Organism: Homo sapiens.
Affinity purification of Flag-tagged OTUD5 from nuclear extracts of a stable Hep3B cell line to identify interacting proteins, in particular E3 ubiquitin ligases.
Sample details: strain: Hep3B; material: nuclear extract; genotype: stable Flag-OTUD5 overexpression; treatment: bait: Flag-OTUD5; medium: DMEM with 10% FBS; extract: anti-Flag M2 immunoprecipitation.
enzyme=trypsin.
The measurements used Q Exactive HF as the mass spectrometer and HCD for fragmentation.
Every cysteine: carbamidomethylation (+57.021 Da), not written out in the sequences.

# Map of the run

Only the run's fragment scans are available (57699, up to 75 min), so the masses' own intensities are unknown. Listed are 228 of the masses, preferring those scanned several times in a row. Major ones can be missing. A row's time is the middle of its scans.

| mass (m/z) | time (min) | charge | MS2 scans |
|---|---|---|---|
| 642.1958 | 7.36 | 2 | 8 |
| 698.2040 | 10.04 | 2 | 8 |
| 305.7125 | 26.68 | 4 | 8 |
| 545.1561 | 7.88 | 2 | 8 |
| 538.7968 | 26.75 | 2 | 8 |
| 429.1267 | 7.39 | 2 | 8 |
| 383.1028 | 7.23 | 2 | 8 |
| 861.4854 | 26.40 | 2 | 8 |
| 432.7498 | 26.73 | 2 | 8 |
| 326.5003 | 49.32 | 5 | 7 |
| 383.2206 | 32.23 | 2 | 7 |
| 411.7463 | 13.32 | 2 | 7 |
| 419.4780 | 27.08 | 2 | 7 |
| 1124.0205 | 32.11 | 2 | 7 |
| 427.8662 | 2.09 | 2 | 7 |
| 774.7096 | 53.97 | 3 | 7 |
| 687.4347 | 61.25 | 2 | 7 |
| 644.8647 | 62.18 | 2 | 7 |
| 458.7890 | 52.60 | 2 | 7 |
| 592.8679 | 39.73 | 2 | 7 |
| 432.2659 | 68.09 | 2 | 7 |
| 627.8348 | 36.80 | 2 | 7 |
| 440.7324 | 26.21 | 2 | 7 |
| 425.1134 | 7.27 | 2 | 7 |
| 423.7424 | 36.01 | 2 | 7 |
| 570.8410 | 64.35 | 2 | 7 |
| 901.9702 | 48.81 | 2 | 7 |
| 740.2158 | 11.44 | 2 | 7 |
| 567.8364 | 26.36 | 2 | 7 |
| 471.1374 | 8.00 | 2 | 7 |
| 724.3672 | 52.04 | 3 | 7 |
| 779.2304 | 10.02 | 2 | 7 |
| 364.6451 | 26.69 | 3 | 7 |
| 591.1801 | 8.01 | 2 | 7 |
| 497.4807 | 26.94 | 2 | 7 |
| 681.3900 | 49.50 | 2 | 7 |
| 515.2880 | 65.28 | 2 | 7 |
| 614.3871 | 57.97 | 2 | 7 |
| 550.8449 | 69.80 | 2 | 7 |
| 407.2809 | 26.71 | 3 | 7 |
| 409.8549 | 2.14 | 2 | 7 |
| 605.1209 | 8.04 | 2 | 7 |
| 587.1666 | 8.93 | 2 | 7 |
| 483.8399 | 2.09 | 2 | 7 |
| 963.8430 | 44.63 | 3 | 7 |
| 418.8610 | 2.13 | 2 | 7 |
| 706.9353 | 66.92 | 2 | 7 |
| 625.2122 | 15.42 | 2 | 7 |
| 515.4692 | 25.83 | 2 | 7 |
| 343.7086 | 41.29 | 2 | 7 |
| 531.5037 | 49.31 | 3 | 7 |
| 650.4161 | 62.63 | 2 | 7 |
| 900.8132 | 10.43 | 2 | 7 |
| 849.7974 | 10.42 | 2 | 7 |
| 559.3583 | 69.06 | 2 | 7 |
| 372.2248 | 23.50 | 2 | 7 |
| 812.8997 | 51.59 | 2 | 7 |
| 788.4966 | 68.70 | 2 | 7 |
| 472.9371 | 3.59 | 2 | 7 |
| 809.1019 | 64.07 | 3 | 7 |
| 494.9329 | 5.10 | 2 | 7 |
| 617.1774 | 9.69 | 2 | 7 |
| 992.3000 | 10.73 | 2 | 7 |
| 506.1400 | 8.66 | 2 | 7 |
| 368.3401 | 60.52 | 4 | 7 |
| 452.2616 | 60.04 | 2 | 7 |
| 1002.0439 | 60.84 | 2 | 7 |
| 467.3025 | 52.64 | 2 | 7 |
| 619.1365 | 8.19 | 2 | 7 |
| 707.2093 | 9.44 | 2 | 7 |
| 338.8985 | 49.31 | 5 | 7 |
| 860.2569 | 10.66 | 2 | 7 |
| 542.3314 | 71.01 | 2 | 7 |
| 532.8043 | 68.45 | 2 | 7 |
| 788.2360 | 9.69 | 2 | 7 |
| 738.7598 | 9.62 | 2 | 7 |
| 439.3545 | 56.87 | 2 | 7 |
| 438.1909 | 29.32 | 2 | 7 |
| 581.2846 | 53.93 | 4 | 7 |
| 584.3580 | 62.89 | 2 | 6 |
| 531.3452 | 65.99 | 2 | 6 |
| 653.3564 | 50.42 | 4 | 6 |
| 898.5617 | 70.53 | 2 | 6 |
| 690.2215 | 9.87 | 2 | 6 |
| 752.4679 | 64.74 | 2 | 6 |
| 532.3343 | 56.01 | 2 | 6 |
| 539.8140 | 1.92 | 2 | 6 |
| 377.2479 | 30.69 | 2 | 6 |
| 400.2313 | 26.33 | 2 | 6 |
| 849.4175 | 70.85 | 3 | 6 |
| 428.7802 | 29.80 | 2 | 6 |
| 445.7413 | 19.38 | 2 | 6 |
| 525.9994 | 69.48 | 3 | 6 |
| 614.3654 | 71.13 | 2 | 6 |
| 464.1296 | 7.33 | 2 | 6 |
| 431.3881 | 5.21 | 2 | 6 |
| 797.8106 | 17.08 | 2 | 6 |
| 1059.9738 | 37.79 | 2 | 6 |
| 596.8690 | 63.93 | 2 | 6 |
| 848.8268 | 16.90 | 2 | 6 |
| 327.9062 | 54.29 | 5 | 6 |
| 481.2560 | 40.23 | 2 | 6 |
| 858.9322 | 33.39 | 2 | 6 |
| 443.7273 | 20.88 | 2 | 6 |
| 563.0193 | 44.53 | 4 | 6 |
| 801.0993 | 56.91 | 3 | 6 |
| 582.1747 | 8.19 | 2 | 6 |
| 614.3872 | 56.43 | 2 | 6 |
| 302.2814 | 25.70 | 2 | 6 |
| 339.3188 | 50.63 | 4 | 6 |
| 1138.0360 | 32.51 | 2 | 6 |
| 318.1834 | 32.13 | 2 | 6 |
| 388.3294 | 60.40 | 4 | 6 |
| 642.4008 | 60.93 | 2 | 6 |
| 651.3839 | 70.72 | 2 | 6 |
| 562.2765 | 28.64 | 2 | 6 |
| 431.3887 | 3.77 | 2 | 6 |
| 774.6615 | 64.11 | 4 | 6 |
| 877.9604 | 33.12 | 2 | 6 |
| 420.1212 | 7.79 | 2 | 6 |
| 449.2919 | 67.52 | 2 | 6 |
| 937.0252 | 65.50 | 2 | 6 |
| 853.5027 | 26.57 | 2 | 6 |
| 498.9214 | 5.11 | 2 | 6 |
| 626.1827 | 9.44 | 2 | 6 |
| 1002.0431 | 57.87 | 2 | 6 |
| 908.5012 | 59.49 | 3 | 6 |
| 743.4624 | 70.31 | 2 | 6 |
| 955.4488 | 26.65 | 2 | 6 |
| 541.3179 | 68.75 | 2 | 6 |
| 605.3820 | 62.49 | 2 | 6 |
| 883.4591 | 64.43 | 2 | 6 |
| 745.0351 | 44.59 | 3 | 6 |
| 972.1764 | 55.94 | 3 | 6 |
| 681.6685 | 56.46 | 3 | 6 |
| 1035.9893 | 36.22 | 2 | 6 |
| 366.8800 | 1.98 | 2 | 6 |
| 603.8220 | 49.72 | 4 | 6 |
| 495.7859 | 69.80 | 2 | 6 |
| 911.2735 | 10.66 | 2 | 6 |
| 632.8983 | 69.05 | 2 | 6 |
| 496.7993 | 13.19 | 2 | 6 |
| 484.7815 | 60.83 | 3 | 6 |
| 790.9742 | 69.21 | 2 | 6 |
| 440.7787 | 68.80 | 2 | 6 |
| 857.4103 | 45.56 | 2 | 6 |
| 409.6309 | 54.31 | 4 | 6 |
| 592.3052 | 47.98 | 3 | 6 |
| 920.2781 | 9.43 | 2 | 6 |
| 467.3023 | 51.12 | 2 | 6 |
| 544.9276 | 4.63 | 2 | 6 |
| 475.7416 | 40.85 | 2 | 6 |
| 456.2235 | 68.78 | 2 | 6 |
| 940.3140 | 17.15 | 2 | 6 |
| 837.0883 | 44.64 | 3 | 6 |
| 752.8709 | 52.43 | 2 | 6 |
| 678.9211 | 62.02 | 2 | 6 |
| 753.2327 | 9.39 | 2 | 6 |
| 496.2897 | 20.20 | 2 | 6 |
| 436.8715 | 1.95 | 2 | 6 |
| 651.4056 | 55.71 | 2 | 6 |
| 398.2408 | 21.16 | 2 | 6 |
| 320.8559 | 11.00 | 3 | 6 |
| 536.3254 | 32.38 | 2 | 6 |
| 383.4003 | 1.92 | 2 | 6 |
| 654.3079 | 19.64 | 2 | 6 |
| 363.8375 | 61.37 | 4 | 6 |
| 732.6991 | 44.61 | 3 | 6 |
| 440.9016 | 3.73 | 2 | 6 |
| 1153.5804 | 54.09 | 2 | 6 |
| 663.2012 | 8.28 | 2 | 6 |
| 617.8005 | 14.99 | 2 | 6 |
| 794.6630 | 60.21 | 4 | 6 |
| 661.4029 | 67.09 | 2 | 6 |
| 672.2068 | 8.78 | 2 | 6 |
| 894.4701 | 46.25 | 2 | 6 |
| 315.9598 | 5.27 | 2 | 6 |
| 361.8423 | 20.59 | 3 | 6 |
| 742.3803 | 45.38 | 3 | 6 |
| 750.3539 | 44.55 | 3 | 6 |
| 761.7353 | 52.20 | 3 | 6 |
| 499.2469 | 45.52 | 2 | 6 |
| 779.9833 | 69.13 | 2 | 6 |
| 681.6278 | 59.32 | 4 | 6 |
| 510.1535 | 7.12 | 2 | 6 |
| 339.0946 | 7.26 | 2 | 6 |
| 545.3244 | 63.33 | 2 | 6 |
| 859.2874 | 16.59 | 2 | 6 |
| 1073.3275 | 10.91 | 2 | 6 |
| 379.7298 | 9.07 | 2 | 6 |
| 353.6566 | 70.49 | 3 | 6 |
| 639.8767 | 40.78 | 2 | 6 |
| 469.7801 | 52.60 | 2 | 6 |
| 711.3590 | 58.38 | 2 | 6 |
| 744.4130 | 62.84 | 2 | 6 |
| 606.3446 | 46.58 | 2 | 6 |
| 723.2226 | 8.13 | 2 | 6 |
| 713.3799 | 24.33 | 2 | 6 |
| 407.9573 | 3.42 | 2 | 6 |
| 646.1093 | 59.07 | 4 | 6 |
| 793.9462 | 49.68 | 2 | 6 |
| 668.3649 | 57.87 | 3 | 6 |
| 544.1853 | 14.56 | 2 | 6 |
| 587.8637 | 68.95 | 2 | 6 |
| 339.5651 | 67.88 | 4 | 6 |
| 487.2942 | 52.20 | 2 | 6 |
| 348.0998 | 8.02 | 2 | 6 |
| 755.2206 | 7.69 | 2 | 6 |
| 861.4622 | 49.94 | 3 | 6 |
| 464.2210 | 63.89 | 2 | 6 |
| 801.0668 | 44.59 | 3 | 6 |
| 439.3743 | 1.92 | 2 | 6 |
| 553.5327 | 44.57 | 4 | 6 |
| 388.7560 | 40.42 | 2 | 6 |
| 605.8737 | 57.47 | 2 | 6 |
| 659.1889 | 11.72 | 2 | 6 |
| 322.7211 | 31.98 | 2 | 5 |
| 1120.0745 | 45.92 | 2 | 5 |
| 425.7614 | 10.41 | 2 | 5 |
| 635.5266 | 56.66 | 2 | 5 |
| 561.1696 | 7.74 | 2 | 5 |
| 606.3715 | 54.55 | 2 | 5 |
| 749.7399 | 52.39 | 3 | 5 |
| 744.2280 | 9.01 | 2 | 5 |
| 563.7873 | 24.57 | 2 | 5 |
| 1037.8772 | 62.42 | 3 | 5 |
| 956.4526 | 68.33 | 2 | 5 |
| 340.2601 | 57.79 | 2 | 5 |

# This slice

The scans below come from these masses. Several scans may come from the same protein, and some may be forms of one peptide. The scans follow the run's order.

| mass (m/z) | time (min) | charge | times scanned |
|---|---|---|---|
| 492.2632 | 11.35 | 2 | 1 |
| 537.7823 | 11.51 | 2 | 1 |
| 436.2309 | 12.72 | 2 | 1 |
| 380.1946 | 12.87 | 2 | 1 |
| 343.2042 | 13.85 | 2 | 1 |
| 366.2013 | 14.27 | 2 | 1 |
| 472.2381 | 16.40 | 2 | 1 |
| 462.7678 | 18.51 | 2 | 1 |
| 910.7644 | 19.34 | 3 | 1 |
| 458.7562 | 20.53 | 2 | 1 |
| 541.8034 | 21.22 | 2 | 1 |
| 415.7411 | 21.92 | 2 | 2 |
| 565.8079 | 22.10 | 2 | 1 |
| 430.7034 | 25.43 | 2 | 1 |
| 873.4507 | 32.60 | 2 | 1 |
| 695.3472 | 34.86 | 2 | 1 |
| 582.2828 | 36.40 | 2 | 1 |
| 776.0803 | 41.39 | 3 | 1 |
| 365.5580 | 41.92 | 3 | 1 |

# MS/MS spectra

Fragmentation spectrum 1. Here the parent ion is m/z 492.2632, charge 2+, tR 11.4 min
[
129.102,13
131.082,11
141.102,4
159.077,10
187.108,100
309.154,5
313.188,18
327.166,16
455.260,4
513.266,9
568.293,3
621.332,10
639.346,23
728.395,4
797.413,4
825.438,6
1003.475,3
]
Candidate sequences: {"ASPSKPASAPA": "very high, 99%"}
Peak labels: 131.082 = a2, 159.077 = b2, 187.108 = y2, 313.188 = internal PSK, 327.166 = y4-H2O, 513.266 = y6, 621.332 = b7-H2O, 639.346 = b7, 728.395 = y8, 797.413 = b9, 825.438 = y9

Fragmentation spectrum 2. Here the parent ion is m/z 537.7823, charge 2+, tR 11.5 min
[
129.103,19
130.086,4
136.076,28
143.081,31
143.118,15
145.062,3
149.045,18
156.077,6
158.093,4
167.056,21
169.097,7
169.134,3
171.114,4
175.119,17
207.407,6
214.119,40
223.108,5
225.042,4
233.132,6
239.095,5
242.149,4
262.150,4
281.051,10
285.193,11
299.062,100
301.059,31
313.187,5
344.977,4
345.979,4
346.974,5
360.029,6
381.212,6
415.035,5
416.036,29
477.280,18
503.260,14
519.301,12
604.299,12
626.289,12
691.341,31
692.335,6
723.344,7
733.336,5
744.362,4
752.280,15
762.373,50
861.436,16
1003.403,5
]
Candidate sequences: {"AAAVASTGPSSR": "very high, 99%"}
Peak labels: 143.081 = b2, 158.093 = y1-NH3, 175.119 = y1, 214.119 = b3, 242.149 = internal AAV, 262.150 = y2, 285.193 = a4, 313.187 = b4, 503.260 = y5, 604.299 = y6, 691.341 = y7, 744.362 = y8-H2O, 762.373 = y8, 861.436 = y9

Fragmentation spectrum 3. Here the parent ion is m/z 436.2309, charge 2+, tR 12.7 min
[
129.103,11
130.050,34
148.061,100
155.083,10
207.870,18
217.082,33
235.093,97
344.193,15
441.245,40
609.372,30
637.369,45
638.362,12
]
Candidate sequences: {"KASGPPVSE": "very high, 99%"}
Peak labels: 130.050 = y1-H2O, 148.061 = y1, 155.083 = internal GP, 217.082 = y2-H2O, 235.093 = y2, 344.193 = b4, 441.245 = b5, 609.372 = a7, 637.369 = b7

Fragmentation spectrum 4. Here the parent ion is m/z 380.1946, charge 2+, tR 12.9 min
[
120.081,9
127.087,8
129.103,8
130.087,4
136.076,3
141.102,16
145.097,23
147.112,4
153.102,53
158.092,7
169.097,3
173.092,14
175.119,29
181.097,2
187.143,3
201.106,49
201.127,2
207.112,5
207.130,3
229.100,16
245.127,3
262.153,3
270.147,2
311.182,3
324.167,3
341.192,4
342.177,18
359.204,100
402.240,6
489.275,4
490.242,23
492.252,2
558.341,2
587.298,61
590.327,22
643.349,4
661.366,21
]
Candidate sequences: {"ATPMPSR": "very high, 99%"}
Peak labels: 145.097 = a2, 158.092 = y1-NH3, 173.092 = b2, 175.119 = y1, 201.106 = internal PM-CO, 229.100 = internal PM, 245.127 = y2-NH3, 262.153 = y2, 270.147 = b3, 341.192 = y3-H2O, 342.177 = y3-NH3, 359.204 = y3, 490.242 = y4, 587.298 = y5

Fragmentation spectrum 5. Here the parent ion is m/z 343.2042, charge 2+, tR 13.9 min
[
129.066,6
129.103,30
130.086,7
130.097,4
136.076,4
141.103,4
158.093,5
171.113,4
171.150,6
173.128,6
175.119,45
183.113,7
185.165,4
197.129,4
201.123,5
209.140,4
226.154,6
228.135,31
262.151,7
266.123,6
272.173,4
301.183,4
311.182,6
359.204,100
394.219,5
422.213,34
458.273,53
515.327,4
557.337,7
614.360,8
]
Candidate sequences: {"AGVVPSR": "very high, 99%"}
Peak labels: 129.066 = b2, 158.093 = y1-NH3, 175.119 = y1, 197.129 = internal VP, 228.135 = b3, 262.151 = y2, 359.204 = y3, 458.273 = y4, 557.337 = y5, 614.360 = y6

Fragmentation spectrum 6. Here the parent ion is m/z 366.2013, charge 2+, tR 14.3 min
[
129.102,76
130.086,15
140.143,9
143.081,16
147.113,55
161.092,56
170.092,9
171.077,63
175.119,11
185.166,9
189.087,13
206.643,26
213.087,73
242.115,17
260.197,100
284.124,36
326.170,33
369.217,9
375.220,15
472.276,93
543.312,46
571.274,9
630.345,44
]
Candidate sequences: {"TSAPDLK": "very high, 99%"}
Peak labels: 129.102 = y1-H2O, 130.086 = y1-NH3, 147.113 = y1, 161.092 = a2, 171.077 = b2-H2O, 189.087 = b2, 213.087 = internal PD, 242.115 = b3-H2O, 260.197 = y2, 284.124 = internal APD, 326.170 = internal PDL, 375.220 = y3, 472.276 = y4, 543.312 = y5, 630.345 = y6

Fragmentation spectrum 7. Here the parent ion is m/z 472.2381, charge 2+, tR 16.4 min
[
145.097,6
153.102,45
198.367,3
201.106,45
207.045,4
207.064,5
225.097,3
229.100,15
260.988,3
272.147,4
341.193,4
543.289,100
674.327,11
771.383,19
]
Relative to scan 4, this peptide measures about 184.09 Da heavier. Moved by the same mass: that scan's y3 to 543.289 (y5 here), y4 to 674.327 (y6 here), y5 to 771.383 (y7 here).
Candidate sequences: {"ATPMPSRPS": "high, 85%"}
Peak labels: 145.097 = a2, 201.106 = internal PM-CO, 229.100 = internal PM, 272.147 = y5++, 341.193 = y3-H2O, 543.289 = y5, 674.327 = y6, 771.383 = y7

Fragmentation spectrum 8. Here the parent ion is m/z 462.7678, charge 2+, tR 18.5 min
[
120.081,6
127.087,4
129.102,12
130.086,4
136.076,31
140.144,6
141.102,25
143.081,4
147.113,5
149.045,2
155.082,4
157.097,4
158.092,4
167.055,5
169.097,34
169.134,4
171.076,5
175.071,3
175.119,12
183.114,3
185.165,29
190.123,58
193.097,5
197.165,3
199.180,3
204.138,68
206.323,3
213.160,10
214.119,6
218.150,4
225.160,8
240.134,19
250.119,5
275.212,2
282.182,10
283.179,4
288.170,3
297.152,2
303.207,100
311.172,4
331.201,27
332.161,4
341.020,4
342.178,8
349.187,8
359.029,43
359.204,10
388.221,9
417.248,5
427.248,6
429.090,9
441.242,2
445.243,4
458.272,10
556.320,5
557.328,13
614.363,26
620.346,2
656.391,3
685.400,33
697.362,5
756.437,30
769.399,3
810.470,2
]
Relative to scan 5, the neutral mass is about 239.13 Da heavier. Recurring here: scan 5's y1, y3, y4 and y6.
Candidate sequences: {"APAAGVVPSR": "very high, 99%"}
Peak labels: 141.102 = a2, 158.092 = y1-NH3, 169.097 = b2, 175.119 = y1, 240.134 = b3, 311.172 = b4, 342.178 = y3-NH3, 359.204 = y3, 427.248 = y9++, 441.242 = y4-NH3, 458.272 = y4, 614.363 = y6, 685.400 = y7, 756.437 = y8

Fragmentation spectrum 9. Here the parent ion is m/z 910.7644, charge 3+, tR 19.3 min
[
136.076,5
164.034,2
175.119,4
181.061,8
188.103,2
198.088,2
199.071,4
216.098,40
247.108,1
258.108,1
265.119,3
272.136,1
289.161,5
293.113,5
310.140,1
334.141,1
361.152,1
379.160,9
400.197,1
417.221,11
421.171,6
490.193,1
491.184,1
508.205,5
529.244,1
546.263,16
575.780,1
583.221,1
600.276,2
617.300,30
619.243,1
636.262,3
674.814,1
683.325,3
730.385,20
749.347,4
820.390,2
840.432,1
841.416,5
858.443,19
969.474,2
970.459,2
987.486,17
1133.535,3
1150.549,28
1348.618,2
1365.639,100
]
Candidate sequences: no reliable match

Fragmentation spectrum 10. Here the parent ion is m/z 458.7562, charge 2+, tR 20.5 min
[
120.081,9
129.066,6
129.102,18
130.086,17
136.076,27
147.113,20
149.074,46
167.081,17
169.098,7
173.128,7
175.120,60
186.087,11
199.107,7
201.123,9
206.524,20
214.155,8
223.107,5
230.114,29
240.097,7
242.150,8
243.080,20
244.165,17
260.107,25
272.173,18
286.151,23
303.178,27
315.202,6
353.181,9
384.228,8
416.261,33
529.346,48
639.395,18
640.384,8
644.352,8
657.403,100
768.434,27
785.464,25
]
Candidate sequences: {"MQQLIQR": "very high, 99%"}
Peak labels: 175.120 = y1, 214.155 = internal QL-CO, 242.150 = internal QL, 243.080 = b2-NH3, 260.107 = b2, 286.151 = y2-NH3, 303.178 = y2, 416.261 = y3, 529.346 = y4, 640.384 = y5-NH3, 657.403 = y5, 768.434 = y6-NH3, 785.464 = y6

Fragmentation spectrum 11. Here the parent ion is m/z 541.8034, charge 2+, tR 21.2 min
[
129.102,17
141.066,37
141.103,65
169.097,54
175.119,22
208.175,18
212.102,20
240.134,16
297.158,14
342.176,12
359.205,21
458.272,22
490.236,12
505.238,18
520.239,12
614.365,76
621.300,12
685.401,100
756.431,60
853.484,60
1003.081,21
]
Relative to scan 8, the neutral mass is about 158.07 Da heavier. The peaks in common include scan 8's y1, y3, y4, y6, y7 and y8.
Candidate sequences: {"GTAPAAGVVPSR": "very high, 99%"}
Peak labels: 141.066 = b2-H2O, 141.103 = internal AP-CO, 169.097 = internal AP, 175.119 = y1, 212.102 = b3-H2O, 240.134 = internal APA, 297.158 = internal PAAG, 342.176 = y3-NH3, 359.205 = y3, 458.272 = y4, 614.365 = y6, 685.401 = y7, 756.431 = y8, 853.484 = y9

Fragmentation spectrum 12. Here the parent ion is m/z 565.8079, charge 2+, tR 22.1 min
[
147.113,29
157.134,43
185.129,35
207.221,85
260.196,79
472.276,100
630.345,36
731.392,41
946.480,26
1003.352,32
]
Compared with scan 6, the neutral mass is about 399.21 Da heavier. Recurring here: scan 6's y1, y2, y4 and y6.
Candidate sequences: {"LATNTSAPDLK": "very high, 99%"}
Peak labels: 147.113 = y1, 157.134 = a2, 185.129 = b2, 260.196 = y2, 472.276 = y4, 630.345 = y6, 731.392 = y7, 946.480 = y9

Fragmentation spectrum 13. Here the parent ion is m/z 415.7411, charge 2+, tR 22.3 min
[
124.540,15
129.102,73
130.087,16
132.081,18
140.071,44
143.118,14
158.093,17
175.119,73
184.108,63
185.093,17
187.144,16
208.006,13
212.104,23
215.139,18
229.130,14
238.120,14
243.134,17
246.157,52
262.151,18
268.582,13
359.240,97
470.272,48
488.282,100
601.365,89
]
Candidate sequences: {"QTLELAR": "moderate, 80%", "QTLEIAR": "very low, 15%"}
Mass alone cannot separate the I and L versions.
Peak labels (first sequence): 158.093 = y1-NH3, 175.119 = y1, 187.144 = internal TL-CO, 212.104 = b2-H2O, 215.139 = internal TL, 229.130 = y2-NH3, 243.134 = internal LE, 246.157 = y2, 359.240 = y3, 470.272 = y4-H2O, 488.282 = y4, 601.365 = y5

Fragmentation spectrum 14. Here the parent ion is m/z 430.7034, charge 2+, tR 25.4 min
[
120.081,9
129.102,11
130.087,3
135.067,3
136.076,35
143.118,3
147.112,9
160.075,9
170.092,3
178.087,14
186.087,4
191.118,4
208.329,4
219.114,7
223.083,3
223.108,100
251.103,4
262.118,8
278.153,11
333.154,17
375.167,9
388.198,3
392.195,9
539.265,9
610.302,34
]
Candidate sequences: {"YSANFMK": "high, 90%"}
Peak labels: 120.081 = immonium F, 129.102 = y1-H2O, 130.087 = y1-NH3, 136.076 = immonium Y, 147.112 = y1, 186.087 = internal AN, 223.108 = a2, 251.103 = b2, 262.118 = internal NF, 278.153 = y2, 333.154 = internal ANF, 539.265 = y4, 610.302 = y5

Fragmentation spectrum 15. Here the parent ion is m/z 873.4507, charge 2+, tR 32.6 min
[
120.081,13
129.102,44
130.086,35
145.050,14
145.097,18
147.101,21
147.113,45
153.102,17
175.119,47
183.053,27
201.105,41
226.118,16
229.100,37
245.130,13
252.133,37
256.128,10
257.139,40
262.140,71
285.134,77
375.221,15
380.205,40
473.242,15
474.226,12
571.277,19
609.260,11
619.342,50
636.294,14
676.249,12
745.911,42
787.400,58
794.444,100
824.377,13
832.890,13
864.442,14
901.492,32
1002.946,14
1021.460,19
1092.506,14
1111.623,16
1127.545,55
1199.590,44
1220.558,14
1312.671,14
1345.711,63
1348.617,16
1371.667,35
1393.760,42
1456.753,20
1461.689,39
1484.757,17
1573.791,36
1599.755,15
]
Candidate sequences: {"ATPMPSRPSTTPFIDK": "high, 90%"}
Peak labels: 120.081 = immonium F, 129.102 = y1-H2O, 130.086 = y1-NH3, 145.097 = a2, 147.113 = y1, 252.133 = b3-H2O, 262.140 = y2, 375.221 = y3, 619.342 = y5, 787.400 = y14++, 864.442 = precursor-H2O++, 1127.545 = b11, 1345.711 = y12, 1371.667 = b13, 1456.753 = a14, 1484.757 = b14, 1573.791 = y14, 1599.755 = b15

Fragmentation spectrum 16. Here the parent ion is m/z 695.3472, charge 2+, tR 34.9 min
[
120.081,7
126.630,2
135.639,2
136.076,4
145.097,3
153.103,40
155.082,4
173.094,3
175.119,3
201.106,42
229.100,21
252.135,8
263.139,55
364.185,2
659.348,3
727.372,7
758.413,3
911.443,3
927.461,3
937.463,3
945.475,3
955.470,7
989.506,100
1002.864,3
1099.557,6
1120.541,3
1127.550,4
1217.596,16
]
Compared with scan 15, this peptide measures about 356.21 Da lighter. The peaks in common include that scan's b11. Moved by the same mass: scan 15's y5 to 263.139 (y2 here), y12 to 989.506 (y9 here), y14 to 1217.596 (y11 here).
Candidate sequences: {"ATPMPSRPSTTPF": "high, 90%"}
Peak labels: 120.081 = immonium F, 145.097 = a2, 155.082 = b2-H2O, 173.094 = b2, 201.106 = internal PM-CO, 229.100 = internal PM, 252.135 = b3-H2O, 263.139 = y2, 364.185 = y3, 989.506 = y9, 1099.557 = a11, 1120.541 = y10, 1127.550 = b11, 1217.596 = y11

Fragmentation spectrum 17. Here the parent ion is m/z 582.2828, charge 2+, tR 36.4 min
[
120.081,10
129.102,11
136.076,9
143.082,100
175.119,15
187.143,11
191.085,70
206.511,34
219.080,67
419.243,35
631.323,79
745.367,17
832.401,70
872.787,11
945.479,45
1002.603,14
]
Candidate sequences: {"SMLSNPDLMR": "very high, 99%"}
Peak labels: 175.119 = y1, 191.085 = a2, 219.080 = b2, 419.243 = y3, 631.323 = y5, 745.367 = y6, 832.401 = y7, 945.479 = y8

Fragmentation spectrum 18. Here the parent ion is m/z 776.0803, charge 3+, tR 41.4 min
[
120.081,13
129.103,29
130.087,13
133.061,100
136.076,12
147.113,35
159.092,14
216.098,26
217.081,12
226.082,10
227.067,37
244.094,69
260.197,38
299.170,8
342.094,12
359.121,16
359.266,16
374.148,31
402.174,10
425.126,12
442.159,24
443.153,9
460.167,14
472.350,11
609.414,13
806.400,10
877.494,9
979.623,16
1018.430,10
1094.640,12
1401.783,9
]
Candidate sequences: {"DQDTLSQHGIHDGLTVHLVIK": "very high, 99%"}
Peak labels: 129.103 = y1-H2O, 130.087 = y1-NH3, 147.113 = y1, 216.098 = a2, 217.081 = internal DT, 226.082 = b2-H2O, 227.067 = b2-NH3, 244.094 = b2, 260.197 = y2, 342.094 = b3-NH3, 359.121 = b3, 359.266 = y3, 442.159 = b4-H2O, 460.167 = b4, 472.350 = y4, 609.414 = y5, 877.494 = y16++, 979.623 = y9, 1094.640 = y10

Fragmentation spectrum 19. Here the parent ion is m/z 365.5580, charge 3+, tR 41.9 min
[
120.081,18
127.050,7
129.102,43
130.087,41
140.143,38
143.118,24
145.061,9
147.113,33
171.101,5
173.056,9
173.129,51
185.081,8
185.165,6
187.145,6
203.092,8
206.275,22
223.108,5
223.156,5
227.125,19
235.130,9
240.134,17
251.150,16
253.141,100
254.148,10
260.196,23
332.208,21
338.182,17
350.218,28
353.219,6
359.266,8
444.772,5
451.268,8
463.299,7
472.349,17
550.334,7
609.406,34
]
Compared with scan 18, the neutral mass is about 1231.57 Da lighter. Shared peaks include scan 18's y1, y2, y3, y4 and y5.
Candidate sequences: {"DGLTVHLVIK": "very high, 99%"}
Peak labels: 129.102 = y1-H2O, 130.087 = y1-NH3, 145.061 = a2, 147.113 = y1, 173.056 = b2, 260.196 = y2, 338.182 = internal TVH, 350.218 = internal VHL, 359.266 = y3, 451.268 = internal LTVH, 472.349 = y4, 609.406 = y5

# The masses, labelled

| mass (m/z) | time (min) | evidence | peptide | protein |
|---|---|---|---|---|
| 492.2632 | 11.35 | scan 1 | ASPSKPASAPA | MAP4 |
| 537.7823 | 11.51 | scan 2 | AAAVASTGPSSR | MAP4 |
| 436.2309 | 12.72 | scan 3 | KASGPPVSE | H1-2 (or a close relative) |
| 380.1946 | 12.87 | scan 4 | ATPMPSR | MAP4 |
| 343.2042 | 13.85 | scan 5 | AGVVPSR | MAP4 |
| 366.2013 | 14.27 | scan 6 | TSAPDLK | MAP4 |
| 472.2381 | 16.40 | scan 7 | ATPMPSRPS | MAP4 |
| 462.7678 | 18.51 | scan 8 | APAAGVVPSR | MAP4 |
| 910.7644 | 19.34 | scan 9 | not assigned | - |
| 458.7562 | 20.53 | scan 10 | MQQLIQR | UBQLN1 (or a close relative) |
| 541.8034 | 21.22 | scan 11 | GTAPAAGVVPSR | MAP4 |
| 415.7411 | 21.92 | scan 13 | QTLELAR (I or L uncertain) | UBQLN1 (or a close relative) |
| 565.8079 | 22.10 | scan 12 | LATNTSAPDLK | MAP4 |
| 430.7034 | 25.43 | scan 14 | YSANFMK | ZNF548 |
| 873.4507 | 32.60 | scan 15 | ATPMPSRPSTTPFIDK | MAP4 |
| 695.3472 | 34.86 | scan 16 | ATPMPSRPSTTPF | MAP4 |
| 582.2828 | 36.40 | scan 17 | SMLSNPDLMR | UBQLN1 (or a close relative) |
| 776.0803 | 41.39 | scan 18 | DQDTLSQHGIHDGLTVHLVIK | UBQLN1 |
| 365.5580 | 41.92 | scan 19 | DGLTVHLVIK | UBQLN1 (or a close relative) |

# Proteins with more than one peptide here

- Scans 1, 2, 4, 5, 6, 7, 8, 11, 12, 15 and 16: 11 peptides of Microtubule-associated protein 4 (MAP4, P27816). These scans cover residues 786-796, 813-824, 877-888, 891-906 and 923-933 of its 1152 residues.
- Scans 10, 13, 17, 18 and 19: 5 peptides of Ubiquilin-1 (UBQLN1, Q9UMX0). These scans cover residues 87-107, 197-206, 215-221 and 237-243 of its 589 residues. 4 of the peptides could also come from a close relative.